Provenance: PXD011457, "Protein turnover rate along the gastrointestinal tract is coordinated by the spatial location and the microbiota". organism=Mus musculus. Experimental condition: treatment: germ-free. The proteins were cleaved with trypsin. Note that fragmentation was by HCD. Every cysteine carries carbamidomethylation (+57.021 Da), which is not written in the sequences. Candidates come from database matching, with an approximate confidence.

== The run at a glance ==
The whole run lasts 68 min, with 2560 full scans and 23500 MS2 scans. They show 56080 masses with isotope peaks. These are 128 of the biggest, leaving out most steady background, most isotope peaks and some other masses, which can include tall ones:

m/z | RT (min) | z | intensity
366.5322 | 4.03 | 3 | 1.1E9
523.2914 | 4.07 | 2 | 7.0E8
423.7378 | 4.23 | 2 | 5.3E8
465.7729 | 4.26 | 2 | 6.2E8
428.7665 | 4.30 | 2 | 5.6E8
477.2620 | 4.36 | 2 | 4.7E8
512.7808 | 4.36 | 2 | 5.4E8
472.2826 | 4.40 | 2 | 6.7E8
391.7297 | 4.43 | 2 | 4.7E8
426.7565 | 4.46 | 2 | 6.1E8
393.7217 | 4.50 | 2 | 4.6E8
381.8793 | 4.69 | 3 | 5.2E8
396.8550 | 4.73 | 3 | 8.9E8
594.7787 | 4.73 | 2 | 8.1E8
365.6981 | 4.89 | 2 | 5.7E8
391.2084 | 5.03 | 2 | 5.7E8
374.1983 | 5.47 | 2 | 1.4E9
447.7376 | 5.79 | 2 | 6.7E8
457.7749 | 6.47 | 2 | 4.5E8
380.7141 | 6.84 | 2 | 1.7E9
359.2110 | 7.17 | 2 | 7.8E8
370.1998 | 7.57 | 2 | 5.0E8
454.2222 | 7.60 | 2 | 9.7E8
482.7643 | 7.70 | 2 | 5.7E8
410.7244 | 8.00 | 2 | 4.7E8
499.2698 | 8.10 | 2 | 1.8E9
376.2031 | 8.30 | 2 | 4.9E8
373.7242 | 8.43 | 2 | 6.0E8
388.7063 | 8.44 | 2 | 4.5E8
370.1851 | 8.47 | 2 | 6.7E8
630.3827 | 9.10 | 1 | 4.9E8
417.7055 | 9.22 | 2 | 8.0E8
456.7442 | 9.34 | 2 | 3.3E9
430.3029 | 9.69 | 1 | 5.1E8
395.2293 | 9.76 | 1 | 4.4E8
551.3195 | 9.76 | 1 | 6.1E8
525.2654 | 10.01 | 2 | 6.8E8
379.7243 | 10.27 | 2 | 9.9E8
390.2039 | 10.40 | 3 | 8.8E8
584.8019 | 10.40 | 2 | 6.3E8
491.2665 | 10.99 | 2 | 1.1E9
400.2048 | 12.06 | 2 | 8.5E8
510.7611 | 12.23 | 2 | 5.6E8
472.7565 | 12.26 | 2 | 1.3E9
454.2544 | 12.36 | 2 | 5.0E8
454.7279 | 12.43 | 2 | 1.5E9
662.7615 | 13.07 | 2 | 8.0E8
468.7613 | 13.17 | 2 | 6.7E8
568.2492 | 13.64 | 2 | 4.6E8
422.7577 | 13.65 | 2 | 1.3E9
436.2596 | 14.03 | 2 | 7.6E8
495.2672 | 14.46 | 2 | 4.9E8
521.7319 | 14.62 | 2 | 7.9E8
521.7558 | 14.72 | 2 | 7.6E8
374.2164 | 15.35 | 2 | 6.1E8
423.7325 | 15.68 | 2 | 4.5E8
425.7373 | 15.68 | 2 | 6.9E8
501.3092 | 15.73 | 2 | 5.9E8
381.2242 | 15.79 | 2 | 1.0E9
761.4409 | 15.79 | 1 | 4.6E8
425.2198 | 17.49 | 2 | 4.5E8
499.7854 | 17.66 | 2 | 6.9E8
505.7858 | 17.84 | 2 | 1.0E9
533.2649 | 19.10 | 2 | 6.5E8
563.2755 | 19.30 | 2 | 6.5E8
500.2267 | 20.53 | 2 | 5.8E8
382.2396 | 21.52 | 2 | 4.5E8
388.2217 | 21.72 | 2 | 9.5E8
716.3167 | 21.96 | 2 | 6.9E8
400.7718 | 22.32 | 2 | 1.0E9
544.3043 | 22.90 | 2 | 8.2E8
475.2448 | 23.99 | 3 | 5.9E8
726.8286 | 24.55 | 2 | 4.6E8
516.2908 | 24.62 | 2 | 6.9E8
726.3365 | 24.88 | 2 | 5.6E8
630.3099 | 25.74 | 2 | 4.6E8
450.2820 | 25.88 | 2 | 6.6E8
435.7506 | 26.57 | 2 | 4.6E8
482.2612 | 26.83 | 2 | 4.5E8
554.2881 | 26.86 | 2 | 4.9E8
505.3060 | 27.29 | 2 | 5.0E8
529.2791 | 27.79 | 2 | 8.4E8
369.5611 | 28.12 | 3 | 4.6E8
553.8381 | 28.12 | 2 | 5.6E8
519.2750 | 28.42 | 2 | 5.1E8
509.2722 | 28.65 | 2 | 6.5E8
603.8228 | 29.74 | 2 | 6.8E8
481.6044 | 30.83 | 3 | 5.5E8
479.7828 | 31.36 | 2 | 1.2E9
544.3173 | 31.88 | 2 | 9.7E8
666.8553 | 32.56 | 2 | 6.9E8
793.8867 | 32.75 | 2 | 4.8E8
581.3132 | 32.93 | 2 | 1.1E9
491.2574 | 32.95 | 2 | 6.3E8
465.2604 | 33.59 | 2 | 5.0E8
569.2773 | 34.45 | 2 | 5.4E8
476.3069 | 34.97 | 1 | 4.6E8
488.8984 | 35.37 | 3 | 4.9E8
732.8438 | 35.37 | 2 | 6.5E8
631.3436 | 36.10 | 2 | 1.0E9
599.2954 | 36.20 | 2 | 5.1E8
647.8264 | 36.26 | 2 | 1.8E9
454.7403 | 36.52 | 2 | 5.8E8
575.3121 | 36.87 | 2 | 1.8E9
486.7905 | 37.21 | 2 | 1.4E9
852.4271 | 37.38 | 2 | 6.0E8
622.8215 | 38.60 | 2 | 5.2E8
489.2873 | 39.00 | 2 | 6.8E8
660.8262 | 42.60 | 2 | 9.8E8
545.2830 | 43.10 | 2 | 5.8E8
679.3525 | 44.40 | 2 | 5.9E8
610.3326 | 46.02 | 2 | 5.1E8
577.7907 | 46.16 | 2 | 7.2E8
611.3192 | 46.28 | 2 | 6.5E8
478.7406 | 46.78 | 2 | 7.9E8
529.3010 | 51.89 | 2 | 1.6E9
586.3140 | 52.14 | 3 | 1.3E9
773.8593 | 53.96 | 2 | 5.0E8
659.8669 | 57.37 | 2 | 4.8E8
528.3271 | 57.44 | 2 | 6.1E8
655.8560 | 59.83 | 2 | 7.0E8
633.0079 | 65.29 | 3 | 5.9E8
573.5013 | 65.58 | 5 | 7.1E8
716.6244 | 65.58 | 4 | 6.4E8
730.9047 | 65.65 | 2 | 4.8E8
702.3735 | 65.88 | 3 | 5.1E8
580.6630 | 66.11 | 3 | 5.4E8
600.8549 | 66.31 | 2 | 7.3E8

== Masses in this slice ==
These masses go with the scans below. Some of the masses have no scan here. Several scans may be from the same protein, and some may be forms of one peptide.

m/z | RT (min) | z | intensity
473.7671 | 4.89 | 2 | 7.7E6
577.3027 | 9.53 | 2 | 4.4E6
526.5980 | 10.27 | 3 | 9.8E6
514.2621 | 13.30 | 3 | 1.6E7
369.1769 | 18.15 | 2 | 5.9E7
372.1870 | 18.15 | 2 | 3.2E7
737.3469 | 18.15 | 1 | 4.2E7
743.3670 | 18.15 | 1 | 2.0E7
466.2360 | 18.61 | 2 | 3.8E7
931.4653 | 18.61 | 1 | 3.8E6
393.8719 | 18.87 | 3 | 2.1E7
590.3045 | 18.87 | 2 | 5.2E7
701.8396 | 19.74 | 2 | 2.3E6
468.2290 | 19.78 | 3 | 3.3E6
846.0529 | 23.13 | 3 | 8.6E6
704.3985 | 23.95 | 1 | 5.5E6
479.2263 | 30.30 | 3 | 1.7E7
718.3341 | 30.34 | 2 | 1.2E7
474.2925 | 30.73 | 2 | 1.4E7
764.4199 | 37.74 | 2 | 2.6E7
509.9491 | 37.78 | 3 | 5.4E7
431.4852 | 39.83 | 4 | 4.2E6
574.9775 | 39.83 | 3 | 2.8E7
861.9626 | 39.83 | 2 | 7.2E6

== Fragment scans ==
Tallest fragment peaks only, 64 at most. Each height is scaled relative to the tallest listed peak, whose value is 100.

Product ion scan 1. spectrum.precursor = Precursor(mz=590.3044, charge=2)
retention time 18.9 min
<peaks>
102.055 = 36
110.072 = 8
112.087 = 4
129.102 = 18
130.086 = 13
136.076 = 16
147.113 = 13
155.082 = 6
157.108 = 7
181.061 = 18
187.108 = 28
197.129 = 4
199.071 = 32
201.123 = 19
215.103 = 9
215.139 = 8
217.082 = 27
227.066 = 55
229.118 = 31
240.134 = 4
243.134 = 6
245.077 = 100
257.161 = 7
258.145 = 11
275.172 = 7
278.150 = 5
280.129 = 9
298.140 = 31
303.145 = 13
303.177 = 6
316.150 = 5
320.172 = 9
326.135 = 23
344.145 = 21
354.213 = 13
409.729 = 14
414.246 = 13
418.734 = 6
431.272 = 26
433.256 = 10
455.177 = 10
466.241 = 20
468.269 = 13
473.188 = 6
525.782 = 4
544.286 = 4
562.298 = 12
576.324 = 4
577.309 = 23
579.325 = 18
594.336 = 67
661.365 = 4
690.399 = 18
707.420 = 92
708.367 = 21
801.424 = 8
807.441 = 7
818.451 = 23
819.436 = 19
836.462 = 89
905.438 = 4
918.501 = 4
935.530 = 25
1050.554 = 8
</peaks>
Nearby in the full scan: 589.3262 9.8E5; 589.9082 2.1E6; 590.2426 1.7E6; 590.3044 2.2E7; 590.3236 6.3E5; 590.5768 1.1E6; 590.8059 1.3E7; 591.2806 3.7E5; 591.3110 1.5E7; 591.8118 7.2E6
Putative peptide: EDVELYRQK (confident)
From: Apolipoprotein A-I (Apoa1, Q00623)
Assigned peaks:
ion	m/z
a1	102.055
imm(R-NH3)	112.087
y1-H2O	129.102
y1-NH3	130.086
imm(Y)	136.076
y1	147.113
int DV-CO	187.108
int VE-CO	201.123
int DV	215.103
int EL-CO	215.139
a2	217.082
b2-H2O	227.066
int VE	229.118
int EL	243.134
b2	245.077
y2-H2O	257.161
y2-NH3	258.145
y2	275.172
a3	316.150
int YR	320.172
b3-H2O	326.135
b3	344.145
y5++	354.213
y6-H2O++	409.729
y3-NH3	414.246
y6++	418.734
y3	431.272
int LYR	433.256
b4-H2O	455.177
y7++	468.269
b4	473.188
y8++	525.782
int ELYR	562.298
y4-H2O	576.324
y4-NH3	577.309
y4	594.336
y5-NH3	690.399
y5	707.420
y6-H2O	818.451
y6-NH3	819.436
y6	836.462
b7	905.438
y7-NH3	918.501
y7	935.530
y8	1050.554

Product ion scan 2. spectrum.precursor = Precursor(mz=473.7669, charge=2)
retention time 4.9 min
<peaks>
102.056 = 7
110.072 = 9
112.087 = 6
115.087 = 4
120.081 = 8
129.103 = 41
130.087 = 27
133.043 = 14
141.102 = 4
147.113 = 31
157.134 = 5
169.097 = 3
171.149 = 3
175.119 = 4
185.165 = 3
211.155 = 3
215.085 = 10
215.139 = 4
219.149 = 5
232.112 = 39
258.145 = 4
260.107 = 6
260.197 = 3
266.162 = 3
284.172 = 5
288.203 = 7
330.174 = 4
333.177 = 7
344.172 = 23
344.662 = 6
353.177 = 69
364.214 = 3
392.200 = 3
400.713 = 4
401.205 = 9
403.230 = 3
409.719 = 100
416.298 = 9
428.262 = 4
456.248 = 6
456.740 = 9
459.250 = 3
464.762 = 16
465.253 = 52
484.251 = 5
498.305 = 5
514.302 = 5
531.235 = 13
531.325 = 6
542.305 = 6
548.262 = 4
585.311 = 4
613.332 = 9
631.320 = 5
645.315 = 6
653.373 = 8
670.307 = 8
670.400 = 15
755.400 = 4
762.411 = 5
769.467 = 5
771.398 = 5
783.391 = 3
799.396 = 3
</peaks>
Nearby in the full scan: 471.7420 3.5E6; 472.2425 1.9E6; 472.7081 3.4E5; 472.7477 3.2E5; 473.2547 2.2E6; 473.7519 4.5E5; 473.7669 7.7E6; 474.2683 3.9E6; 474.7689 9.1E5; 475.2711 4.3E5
Putative peptide: CVRDRIK (fairly confident)
From: Large ribosomal subunit protein eL34 (Rpl34, Q9D1R9)
Assigned peaks:
ion	m/z
imm(R-NH3)	112.087
y1-H2O	129.103
y1-NH3	130.087
a1	133.043
y1	147.113
a2	232.112
b2	260.107
y2	260.197
b5++	344.172
b6-NH3++	392.200
b6++	400.713
y3	416.298
parent-H2O++	464.762
parent-NH3++	465.253
y4-NH3	514.302
b4	531.235
y4	531.325
b5-NH3	670.307
y5-NH3	670.400
y6-NH3	769.467
b6-NH3	783.391

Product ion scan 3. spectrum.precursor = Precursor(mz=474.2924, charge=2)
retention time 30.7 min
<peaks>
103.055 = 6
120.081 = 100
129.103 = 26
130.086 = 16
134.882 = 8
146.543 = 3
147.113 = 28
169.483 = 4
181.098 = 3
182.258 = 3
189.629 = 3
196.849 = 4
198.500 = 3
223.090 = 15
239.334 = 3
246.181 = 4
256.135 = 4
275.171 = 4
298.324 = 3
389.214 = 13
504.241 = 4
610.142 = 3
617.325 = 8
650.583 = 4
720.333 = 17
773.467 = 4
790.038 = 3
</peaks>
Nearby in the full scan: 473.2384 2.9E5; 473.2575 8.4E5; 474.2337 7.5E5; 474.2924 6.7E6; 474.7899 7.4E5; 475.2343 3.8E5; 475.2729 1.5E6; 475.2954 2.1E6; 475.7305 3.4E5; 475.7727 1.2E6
Putative peptide: none found

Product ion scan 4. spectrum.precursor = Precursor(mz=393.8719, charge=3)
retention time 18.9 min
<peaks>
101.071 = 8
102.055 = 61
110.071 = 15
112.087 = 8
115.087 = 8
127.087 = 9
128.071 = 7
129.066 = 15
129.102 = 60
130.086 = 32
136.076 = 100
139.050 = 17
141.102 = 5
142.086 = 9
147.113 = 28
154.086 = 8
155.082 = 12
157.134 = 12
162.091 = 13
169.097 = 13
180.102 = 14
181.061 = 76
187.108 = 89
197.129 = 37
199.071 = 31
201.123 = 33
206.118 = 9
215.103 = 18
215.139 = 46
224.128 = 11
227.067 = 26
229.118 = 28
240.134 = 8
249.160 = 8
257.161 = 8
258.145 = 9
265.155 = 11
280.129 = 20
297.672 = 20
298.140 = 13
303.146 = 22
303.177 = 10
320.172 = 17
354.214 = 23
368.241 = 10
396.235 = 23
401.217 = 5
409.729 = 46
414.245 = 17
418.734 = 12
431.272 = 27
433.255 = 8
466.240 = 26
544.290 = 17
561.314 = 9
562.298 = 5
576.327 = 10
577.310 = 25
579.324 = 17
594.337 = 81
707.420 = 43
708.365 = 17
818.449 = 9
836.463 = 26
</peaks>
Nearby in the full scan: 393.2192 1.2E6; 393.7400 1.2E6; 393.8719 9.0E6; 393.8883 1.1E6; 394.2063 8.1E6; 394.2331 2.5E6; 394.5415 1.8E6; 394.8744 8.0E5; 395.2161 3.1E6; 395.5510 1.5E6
The same neutral mass as scan 1, in a different charge state and at about the same time. Shared peaks include that scan's y1, y3, y4, y5, y5++, y6 and y6++.
Putative peptide: EDVELYRQK (confident)
From: Apolipoprotein A-I (Apoa1, Q00623)
Assigned peaks:
ion	m/z
imm(Q)	101.071
a1	102.055
imm(R-NH3)	112.087
y1-H2O	129.102
y1-NH3	130.086
imm(Y)	136.076
y1	147.113
int DV-CO	187.108
int VE-CO	201.123
int DV	215.103
b2-H2O	227.067
int VE	229.118
y2-H2O	257.161
y2-NH3	258.145
y4++	297.672
int YR	320.172
y5++	354.214
y6-H2O++	409.729
y3-NH3	414.245
y6++	418.734
y3	431.272
int LYR	433.255
int LYRQ	561.314
int ELYR	562.298
y4-H2O	576.327
y4-NH3	577.310
y4	594.337
y5	707.420
y6-H2O	818.449
y6	836.463

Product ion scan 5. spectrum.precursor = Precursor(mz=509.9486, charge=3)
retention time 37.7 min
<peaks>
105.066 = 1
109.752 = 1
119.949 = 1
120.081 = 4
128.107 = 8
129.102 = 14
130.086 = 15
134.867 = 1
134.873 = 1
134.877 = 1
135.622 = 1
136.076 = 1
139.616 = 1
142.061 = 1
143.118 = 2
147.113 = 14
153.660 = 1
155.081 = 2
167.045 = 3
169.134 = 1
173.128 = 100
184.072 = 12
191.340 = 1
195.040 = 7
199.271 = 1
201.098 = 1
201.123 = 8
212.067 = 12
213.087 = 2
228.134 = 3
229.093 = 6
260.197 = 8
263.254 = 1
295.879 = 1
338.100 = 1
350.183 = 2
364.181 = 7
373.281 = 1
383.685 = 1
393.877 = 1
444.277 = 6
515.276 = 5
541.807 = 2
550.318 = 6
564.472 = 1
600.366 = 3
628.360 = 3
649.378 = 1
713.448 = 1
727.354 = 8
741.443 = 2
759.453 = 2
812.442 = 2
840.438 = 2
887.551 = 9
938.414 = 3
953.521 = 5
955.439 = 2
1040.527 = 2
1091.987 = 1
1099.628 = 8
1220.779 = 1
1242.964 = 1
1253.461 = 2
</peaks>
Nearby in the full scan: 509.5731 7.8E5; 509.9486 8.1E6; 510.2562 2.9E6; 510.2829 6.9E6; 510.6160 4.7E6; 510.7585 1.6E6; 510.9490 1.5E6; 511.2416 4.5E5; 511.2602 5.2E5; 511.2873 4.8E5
Putative peptide: SINNPDMRVQILK (confident)
From: ATP-citrate synthase (Acly, Q91V92)
Assigned peaks:
ion	m/z
y1-H2O	129.102
y1-NH3	130.086
y1	147.113
a2	173.128
int NN-CO	201.098
b2	201.123
int PD	213.087
int IN	228.134
int NN	229.093
y2	260.197
y3	373.281
y7++	444.277
int MRVQ	515.276
y9-NH3++	541.807
y9++	550.318
int PDMRVQ	727.354
y7	887.551
y9	1099.628

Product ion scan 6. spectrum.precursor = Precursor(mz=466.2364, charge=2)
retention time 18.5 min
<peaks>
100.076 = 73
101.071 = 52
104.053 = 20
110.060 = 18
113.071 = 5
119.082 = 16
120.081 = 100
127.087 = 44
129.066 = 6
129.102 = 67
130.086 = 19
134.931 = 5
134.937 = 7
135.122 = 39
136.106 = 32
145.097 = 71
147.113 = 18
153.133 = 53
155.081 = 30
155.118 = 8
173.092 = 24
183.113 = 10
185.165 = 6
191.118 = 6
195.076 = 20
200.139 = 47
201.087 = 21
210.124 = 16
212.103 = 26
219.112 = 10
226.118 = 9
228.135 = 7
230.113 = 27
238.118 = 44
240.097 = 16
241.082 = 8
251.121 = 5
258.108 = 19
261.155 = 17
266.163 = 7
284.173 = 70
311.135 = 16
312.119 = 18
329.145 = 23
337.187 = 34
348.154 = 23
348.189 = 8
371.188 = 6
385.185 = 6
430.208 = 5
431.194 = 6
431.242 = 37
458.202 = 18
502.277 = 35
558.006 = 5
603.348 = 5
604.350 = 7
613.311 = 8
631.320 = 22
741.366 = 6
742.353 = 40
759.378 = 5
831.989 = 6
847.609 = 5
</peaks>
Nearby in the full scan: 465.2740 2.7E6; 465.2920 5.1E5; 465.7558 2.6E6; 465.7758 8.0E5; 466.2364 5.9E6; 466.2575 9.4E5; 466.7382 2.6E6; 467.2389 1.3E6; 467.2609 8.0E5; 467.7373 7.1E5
Putative peptide: ATQEAFMK[Label:13C(6)] (confident)
From: Fructose-bisphosphate aldolase B (Aldob, Q91Y97)
Assigned peaks:
ion	m/z
imm(Q)	101.071
imm(M)	104.053
imm(F)	120.081
y1-H2O	135.122
y1-NH3	136.106
a2	145.097
y1	153.133
b2-H2O	155.081
b2	173.092
y2-H2O	266.163
y2	284.173
int QEA-H2O	311.135
int QEA	329.145
int EAF	348.154
y6-H2O++	371.188
y3	431.242
y4	502.277
y5-H2O	613.311
y5	631.320
y6-H2O	741.366
y6-NH3	742.353
y6	759.378

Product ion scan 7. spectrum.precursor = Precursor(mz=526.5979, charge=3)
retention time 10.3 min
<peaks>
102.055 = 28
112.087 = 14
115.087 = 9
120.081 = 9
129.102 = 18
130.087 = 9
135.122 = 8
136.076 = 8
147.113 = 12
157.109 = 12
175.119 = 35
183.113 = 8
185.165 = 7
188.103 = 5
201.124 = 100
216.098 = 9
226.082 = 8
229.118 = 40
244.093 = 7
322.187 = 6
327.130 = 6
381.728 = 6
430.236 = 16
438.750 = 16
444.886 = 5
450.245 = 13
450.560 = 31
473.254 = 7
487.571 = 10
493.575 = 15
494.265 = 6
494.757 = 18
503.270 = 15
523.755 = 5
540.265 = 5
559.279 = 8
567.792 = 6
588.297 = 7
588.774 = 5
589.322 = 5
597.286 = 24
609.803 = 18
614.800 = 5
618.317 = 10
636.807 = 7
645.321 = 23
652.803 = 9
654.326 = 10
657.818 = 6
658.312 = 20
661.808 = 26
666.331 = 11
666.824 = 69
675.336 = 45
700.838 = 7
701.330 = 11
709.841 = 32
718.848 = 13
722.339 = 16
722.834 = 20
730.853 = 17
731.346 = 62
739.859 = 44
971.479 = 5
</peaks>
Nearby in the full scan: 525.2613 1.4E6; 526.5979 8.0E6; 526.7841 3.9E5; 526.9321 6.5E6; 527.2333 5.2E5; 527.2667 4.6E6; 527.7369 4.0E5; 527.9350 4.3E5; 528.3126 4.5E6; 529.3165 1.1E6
Putative peptide: VENTEENRRQFR (confident)
From: Fructose-bisphosphate aldolase B (Aldob, Q91Y97)
Assigned peaks:
ion	m/z
imm(E)	102.055
imm(R-NH3)	112.087
imm(F)	120.081
y1-H2O	157.109
y1	175.119
int NT-CO	188.103
a2	201.124
int NT	216.098
int EN-H2O	226.082
b2	229.118
int EN	244.093
y2	322.187
y5++	381.728
y6-NH3++	430.236
y6++	438.750
y3	450.245
y10+++	450.560
y11+++	493.575
y7-H2O++	494.265
y7-NH3++	494.757
y7++	503.270
y8-NH3++	559.279
y8++	567.792
y4-NH3	589.322
y9-NH3++	609.803
y9++	618.317
y10-H2O++	666.331
y10-NH3++	666.824
y10++	675.336
y11-H2O++	730.853
y11-NH3++	731.346
y11++	739.859

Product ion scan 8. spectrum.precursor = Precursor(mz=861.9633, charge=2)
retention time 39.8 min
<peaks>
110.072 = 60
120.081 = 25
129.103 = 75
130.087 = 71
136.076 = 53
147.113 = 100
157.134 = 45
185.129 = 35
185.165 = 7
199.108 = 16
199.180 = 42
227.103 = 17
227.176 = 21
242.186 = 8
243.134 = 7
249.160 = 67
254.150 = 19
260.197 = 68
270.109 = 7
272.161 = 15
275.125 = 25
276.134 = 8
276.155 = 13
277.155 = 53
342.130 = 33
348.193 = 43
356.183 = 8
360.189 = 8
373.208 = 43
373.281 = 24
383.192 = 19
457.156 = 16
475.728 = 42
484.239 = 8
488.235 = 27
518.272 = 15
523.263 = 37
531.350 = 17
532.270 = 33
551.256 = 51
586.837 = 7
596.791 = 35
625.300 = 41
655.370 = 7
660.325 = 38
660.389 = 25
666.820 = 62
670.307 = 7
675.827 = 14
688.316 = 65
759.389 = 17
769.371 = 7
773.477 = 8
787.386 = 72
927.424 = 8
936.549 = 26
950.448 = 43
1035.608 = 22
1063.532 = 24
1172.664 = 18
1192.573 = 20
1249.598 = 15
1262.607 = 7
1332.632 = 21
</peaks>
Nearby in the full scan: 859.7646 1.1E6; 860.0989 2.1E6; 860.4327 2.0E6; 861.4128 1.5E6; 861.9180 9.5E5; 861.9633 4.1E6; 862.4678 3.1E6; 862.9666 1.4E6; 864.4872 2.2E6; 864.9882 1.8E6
Putative peptide: ALNDHHVYLEGTLLK (confident)
From: Fructose-bisphosphate aldolase B (Aldob, Q91Y97)
Assigned peaks:
ion	m/z
imm(H)	110.072
y1-H2O	129.103
y1-NH3	130.087
imm(Y)	136.076
y1	147.113
a2	157.134
b2	185.129
int LL-CO	199.180
int LL	227.176
y2-H2O	242.186
int LE	243.134
int YL-CO	249.160
int GTL-H2O	254.150
y2	260.197
int GTL	272.161
int HH	275.125
int YL	277.155
y3	373.281
b8++	475.728
b9-H2O++	523.263
y5	531.350
b9++	532.270
b5	551.256
y10++	586.837
b10++	596.791
b11++	625.300
y11++	655.370
a6	660.325
y6	660.389
b12-H2O++	666.820
b6-H2O	670.307
b12++	675.827
b6	688.316
a7	759.389
b7-H2O	769.371
y7	773.477
b7	787.386
b8	950.448
y9	1035.608
b9	1063.532
y10	1172.664
b10	1192.573
b11	1249.598
b12-H2O	1332.632

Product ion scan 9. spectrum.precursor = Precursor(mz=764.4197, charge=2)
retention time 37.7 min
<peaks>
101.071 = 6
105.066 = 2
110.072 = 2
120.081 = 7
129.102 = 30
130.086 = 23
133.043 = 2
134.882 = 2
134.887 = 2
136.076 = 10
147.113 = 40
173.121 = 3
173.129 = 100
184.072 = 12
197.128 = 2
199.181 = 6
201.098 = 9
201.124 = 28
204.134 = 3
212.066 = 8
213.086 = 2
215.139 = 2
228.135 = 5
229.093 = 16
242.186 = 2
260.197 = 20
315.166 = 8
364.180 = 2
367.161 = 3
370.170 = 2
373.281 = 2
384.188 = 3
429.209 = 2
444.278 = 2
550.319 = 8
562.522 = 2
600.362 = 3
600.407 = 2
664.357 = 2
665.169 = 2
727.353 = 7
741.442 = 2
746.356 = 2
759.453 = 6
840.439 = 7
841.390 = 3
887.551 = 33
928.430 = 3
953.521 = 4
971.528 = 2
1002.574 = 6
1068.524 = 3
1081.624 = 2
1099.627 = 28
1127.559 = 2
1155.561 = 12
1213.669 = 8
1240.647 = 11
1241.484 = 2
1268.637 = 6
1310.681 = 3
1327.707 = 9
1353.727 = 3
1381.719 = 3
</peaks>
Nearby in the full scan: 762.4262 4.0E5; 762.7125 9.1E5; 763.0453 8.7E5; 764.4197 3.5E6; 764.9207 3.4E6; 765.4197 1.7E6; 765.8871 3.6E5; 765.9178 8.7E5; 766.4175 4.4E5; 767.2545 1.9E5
Same neutral mass as scan 5, at another charge and at about the same time. Shared peaks include scan 5's b2, y1, y2, y3, y7, y7++, y9 and y9++.
Putative peptide: SINNPDMRVQILK (confident)
From: ATP-citrate synthase (Acly, Q91V92)
Assigned peaks:
ion	m/z
imm(Q)	101.071
y1-H2O	129.102
y1-NH3	130.086
y1	147.113
a2	173.129
int NN-CO	201.098
b2	201.124
int PD	213.086
int IN	228.135
int NN	229.093
y2-H2O	242.186
y2	260.197
b3	315.166
y3	373.281
b4	429.209
y7++	444.278
y9++	550.319
y5	600.407
y11++	664.357
int PDMRVQ	727.353
y7	887.551
b8	928.430
y8	1002.574
y9-H2O	1081.624
y9	1099.627
a10	1127.559
b10	1155.561
y10	1213.669
a11	1240.647
b11	1268.637
y11-NH3	1310.681
y11	1327.707
a12	1353.727
b12	1381.719

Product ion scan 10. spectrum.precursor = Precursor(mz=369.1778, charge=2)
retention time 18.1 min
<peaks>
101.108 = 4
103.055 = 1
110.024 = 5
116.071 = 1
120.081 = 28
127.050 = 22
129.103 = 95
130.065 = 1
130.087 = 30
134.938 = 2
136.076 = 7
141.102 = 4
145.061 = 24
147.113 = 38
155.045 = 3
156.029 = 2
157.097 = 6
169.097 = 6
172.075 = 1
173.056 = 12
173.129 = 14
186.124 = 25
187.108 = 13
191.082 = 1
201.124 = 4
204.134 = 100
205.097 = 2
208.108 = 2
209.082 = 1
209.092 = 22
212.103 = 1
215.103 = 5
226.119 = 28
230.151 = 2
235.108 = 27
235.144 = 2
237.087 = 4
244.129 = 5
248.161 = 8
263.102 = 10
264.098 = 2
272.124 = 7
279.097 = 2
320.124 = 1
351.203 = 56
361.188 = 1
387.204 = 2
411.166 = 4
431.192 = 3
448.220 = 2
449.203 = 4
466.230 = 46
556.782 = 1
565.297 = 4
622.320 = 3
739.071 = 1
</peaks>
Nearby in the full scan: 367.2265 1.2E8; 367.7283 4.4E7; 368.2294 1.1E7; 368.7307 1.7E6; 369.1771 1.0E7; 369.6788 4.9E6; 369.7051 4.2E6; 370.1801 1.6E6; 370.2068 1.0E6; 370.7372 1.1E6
Putative peptide: DGVDFGK (confident)
From: Fructose-bisphosphate aldolase B (Aldob, Q91Y97)
Assigned peaks:
ion	m/z
imm(K)	101.108
imm(F)	120.081
y1-H2O	129.103
y1-NH3	130.087
a2	145.061
y1	147.113
b2-H2O	155.045
int GV	157.097
b2	173.056
y2-H2O	186.124
y2-NH3	187.108
y2	204.134
int FG	205.097
int VD	215.103
int DF-CO	235.108
a3	244.129
int DF	263.102
b3	272.124
int DFG	320.124
y3	351.203
y4-H2O	448.220
y4-NH3	449.203
y4	466.230
y5	565.297
y6	622.320

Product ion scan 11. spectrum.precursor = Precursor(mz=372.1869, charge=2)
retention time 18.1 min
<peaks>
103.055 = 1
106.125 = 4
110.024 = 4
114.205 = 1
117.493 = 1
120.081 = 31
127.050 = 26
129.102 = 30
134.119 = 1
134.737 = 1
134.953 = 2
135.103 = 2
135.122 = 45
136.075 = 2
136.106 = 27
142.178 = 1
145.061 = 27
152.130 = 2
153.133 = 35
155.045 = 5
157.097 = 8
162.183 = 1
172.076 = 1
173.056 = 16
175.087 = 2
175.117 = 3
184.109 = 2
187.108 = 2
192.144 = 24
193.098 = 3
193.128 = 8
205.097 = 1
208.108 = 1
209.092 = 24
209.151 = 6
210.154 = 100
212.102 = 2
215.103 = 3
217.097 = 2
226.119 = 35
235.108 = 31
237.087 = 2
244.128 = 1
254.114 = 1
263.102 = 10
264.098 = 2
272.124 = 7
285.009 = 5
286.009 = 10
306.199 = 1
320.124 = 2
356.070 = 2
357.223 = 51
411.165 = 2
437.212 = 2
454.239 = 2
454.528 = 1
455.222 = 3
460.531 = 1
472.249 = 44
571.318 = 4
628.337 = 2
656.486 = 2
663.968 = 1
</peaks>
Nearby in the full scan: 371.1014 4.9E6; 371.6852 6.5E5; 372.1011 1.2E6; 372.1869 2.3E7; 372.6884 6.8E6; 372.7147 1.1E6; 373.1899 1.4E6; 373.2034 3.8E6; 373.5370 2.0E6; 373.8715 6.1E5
Compared with scan 10, the neutral mass is about 6.02 Da heavier. Shared peaks include that scan's b2 and b3. Moved by the same mass: scan 10's y1 to 153.133, y2 to 210.154, y3 to 357.223, y4 to 472.249, y5 to 571.318.
Putative peptide: DGVDFGK[Label:13C(6)] (confident)
From: Fructose-bisphosphate aldolase B (Aldob, Q91Y97)
Assigned peaks:
ion	m/z
imm(F)	120.081
int GV-CO	129.102
y1-H2O	135.122
y1-NH3	136.106
a2	145.061
y1	153.133
b2-H2O	155.045
int GV	157.097
b2	173.056
int VD-CO	187.108
y2-H2O	192.144
y2-NH3	193.128
int FG	205.097
y2	210.154
int VD	215.103
int DF-CO	235.108
a3	244.128
b3-H2O	254.114
int DF	263.102
b3	272.124
int DFG	320.124
y3	357.223
y4-H2O	454.239
y4-NH3	455.222
y4	472.249
y5	571.318
y6	628.337

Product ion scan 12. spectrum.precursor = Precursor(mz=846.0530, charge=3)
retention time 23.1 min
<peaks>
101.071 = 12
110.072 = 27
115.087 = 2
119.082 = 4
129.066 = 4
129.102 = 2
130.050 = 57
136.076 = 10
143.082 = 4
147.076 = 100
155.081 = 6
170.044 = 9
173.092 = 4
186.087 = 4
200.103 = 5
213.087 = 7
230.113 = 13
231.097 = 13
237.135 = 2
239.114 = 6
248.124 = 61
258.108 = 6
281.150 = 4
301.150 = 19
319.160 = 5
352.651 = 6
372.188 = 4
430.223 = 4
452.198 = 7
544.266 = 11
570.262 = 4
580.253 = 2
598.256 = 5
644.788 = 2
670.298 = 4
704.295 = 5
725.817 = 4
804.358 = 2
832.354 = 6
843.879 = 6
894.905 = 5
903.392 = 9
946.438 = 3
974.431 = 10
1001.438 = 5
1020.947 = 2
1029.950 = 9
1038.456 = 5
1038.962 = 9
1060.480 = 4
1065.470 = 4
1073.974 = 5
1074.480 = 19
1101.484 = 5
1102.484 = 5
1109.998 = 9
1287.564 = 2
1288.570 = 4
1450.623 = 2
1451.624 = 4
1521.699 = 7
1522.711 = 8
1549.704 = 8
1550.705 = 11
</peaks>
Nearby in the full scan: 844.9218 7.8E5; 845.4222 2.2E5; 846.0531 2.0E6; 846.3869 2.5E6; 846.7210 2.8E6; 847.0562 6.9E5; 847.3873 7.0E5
Putative peptide: RAMANCQAAQGQYVHTGSSGAAATQ (confident)
From: Fructose-bisphosphate aldolase B (Aldob, Q91Y97)
Assigned peaks:
ion	m/z
imm(Q)	101.071
imm(H)	110.072
int AA-CO	115.087
y1-H2O	129.066
y1-NH3	130.050
imm(Y)	136.076
int AA	143.082
y1	147.076
int AT-H2O	155.081
int AT	173.092
int AN	186.087
int QA	200.103
y2-H2O	230.113
y2-NH3	231.097
int VH	237.135
int HT	239.114
y2	248.124
y3-H2O	301.150
y3	319.160
b6++	352.651
y4-H2O	372.188
b4	430.223
b8++	452.198
b5	544.266
b11++	580.253
b6	704.295
b13++	725.817
a7	804.358
b7	832.354
b15++	843.879
b8	903.392
a9	946.438
b9	974.431
b19-NH3++	1001.438
b20-NH3++	1029.950
b20++	1038.456
b20++ M+1	1038.962
b21-NH3++	1065.470
b21++	1073.974
b10	1102.484
b12	1287.564
b13	1450.623
b13 M+1	1451.624
a14	1521.699
a14 M+1	1522.711
b14	1549.704
b14 M+1	1550.705

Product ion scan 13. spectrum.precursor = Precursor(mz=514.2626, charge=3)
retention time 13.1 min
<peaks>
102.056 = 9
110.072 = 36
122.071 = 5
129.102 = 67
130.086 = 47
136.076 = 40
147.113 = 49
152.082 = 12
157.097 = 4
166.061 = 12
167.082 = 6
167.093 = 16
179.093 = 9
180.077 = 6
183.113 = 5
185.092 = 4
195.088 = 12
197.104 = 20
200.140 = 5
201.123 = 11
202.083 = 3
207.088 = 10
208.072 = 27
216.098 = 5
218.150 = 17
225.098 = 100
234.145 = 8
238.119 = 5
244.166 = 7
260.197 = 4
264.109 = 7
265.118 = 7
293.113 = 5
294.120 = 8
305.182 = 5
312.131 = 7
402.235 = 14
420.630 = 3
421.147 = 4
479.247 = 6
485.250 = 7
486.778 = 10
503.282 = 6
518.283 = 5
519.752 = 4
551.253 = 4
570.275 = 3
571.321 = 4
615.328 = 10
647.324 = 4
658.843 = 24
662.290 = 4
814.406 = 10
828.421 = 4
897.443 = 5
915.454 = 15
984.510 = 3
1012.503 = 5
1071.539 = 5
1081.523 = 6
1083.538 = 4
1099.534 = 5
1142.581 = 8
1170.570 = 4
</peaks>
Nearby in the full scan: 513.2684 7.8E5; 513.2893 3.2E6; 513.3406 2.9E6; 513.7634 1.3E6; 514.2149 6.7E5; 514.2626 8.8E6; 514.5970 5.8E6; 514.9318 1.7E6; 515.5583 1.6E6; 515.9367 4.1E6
Putative peptide: SHSLEGPSKGSVNGGK (tentative)
From: Disks large-associated protein 1 (Dlgap1, Q9D415), if the peptide is right
Assigned peaks:
ion	m/z
imm(E)	102.056
imm(H)	110.072
y1-H2O	129.102
y1-NH3	130.086
y1	147.113
int PS-CO	157.097
int PS-H2O	167.082
int SL-H2O	183.113
int PS	185.092
a2	197.104
int SL	201.123
b2-H2O	207.088
b2	225.098
b3-H2O	294.120
b3	312.131
y15+++	485.250
y13++	615.328
y14++	658.843
y12-NH3	1099.534

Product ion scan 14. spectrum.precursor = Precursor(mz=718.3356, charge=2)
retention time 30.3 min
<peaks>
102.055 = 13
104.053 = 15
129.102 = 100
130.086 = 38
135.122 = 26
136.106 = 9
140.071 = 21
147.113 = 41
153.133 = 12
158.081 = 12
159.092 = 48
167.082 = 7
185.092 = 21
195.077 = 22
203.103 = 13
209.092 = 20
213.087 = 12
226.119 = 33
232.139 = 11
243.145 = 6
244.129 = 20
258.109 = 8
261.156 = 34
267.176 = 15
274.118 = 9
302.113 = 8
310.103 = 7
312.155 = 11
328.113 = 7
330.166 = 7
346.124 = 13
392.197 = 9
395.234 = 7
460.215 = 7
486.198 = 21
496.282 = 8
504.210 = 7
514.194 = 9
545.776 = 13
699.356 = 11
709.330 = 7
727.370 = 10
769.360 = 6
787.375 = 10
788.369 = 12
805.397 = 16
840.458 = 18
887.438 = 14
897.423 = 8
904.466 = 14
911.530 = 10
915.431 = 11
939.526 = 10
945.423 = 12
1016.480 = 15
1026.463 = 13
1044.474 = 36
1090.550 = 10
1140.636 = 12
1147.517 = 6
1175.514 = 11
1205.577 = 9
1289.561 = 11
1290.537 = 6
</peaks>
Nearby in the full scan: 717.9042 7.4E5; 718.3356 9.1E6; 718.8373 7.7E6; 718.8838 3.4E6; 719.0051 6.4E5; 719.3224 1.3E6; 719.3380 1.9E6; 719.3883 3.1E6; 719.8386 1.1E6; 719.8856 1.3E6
Putative peptide: ETDWVRQEMNK (confident)
From: Apolipoprotein A-I (Apoa1, Q00623)
Assigned peaks:
ion	m/z
a1	102.055
imm(M)	104.053
y1-H2O	129.102
y1-NH3	130.086
y1	147.113
imm(W)	159.092
a2	203.103
b2-H2O	213.087
y2-H2O	243.145
y2-NH3	244.129
int QE	258.109
y2	261.156
int DW-CO	274.118
int DW	302.113
b3-H2O	328.113
b3	346.124
y3	392.197
y4-NH3	504.210
b4-H2O	514.194
y8++	545.776
parent-H2O++	709.330
b6-H2O	769.360
b6	787.375
y6-NH3	788.369
y6	805.397
y7-NH3	887.438
b7-H2O	897.423
y7	904.466
b7	915.431
a8	1016.480
b8-H2O	1026.463
b8	1044.474
y8	1090.550
a9	1147.517
b9	1175.514
y9	1205.577
b10	1289.561

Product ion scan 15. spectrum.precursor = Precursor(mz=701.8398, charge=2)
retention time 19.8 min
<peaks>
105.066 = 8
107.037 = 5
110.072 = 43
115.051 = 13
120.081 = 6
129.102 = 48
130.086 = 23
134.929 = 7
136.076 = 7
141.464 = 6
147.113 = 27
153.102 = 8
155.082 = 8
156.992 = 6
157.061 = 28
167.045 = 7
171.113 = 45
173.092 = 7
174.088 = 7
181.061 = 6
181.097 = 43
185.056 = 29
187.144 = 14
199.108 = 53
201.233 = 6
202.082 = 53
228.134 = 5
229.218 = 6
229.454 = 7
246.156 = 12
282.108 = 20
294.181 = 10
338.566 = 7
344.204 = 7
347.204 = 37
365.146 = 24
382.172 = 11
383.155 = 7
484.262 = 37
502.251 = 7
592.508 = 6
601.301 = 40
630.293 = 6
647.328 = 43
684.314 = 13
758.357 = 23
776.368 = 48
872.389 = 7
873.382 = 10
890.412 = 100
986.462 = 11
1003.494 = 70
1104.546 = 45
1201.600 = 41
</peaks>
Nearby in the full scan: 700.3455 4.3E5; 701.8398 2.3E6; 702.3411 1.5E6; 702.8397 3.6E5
Putative peptide: SNPTLNEYHTRA (confident)
From: Apolipoprotein A-I (Apoa1, Q00623)
Assigned peaks:
ion	m/z
imm(H)	110.072
imm(Y)	136.076
int PT-CO	171.113
a2	174.088
int PT-H2O	181.097
b2-NH3	185.056
int PT	199.108
b2	202.082
int LN	228.134
y2	246.156
b3-NH3	282.108
y3	347.204
b4-H2O	382.172
b4-NH3	383.155
y4	484.262
y8++	502.251
y10++	601.301
y5-NH3	630.293
y5	647.328
y6-H2O	758.357
y6	776.368
y7-NH3	873.382
y7	890.412
y8-NH3	986.462
y8	1003.494
y9	1104.546
y10	1201.600

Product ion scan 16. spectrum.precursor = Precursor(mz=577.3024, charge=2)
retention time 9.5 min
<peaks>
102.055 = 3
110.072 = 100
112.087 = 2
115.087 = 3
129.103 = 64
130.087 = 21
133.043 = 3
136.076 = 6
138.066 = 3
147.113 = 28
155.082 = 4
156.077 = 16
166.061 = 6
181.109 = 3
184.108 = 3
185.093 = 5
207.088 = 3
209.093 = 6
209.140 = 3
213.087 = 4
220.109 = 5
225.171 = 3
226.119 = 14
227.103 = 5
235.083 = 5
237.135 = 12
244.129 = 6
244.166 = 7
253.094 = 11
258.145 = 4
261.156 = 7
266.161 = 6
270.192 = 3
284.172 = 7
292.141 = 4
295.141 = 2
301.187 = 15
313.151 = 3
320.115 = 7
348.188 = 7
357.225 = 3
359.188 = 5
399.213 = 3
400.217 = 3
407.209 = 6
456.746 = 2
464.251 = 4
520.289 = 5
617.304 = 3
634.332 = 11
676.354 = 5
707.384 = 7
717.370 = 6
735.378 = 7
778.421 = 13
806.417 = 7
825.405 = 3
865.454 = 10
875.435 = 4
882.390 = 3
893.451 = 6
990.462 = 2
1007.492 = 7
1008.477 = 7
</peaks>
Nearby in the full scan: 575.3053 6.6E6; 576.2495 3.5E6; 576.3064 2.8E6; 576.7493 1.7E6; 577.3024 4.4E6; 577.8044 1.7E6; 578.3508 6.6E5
Putative peptide: RLSYNTASNK (confident)
From: Large ribosomal subunit protein eL34 (Rpl34, Q9D1R9)
Assigned peaks:
ion	m/z
imm(R-NH3)	112.087
y1-H2O	129.103
y1-NH3	130.087
imm(Y)	136.076
y1	147.113
y2-NH3	244.129
y2	261.156
b2	270.192
y3	348.188
b3	357.225
b6-H2O++	359.188
b4	520.289
b5-NH3	617.304
b5	634.332
a6	707.384
b6-H2O	717.370
b6	735.378
a7	778.421
b7	806.417
a8	865.454
b8-H2O	875.435
b8	893.451
b9-NH3	990.462
b9	1007.492

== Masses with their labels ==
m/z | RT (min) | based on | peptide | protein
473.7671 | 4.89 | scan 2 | CVRDRIK | Rpl34
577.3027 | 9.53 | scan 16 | RLSYNTASNK | Rpl34
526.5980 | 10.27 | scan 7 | VENTEENRRQFR | Aldob
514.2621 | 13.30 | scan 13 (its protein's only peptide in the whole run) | SHSLEGPSKGSVNGGK (only a guess) | Dlgap1, if the peptide is right (rests on one peptide)
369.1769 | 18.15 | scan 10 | DGVDFGK | Aldob
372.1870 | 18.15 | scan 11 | DGVDFGK[Label:13C(6)] | Aldob
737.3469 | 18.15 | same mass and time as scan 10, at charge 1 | DGVDFGK | Aldob
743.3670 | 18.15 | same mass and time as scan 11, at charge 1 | DGVDFGK[Label:13C(6)] | Aldob
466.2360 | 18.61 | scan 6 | ATQEAFMK[Label:13C(6)] | Aldob
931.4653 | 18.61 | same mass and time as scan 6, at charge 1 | ATQEAFMK[Label:13C(6)] | Aldob
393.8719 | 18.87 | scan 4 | EDVELYRQK | Apoa1
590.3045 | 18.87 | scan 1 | EDVELYRQK | Apoa1
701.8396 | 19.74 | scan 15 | SNPTLNEYHTRA | Apoa1
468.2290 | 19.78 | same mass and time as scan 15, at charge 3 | SNPTLNEYHTRA | Apoa1
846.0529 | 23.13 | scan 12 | RAMANCQAAQGQYVHTGSSGAAATQ | Aldob
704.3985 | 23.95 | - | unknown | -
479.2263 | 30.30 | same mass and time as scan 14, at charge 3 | ETDWVRQEMNK | Apoa1
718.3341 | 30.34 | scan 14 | ETDWVRQEMNK | Apoa1
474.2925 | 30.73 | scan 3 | unknown | -
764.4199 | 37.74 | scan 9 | SINNPDMRVQILK | Acly
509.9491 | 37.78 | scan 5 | SINNPDMRVQILK | Acly
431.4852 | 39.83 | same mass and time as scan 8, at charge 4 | ALNDHHVYLEGTLLK | Aldob
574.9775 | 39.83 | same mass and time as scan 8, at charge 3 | ALNDHHVYLEGTLLK | Aldob
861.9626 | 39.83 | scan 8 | ALNDHHVYLEGTLLK | Aldob

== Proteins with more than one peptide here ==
- Scans 1, 4, 14 and 15: 3 peptides of Apolipoprotein A-I (Apoa1, Q00623). These scans cover residues 101-111, 133-141 and 206-217 of its 264 residues.
- Scans 2 and 16: 2 peptides of Large ribosomal subunit protein eL34 (Rpl34, Q9D1R9). These scans cover residues 10-19 and 86-92 of its 117 residues.
- Scans 6, 7, 8, 10, 11 and 12: 5 peptides of Fructose-bisphosphate aldolase B (Aldob, Q91Y97). These scans cover residues 49-60, 141-147, 216-230 and 323-355 of its 364 residues.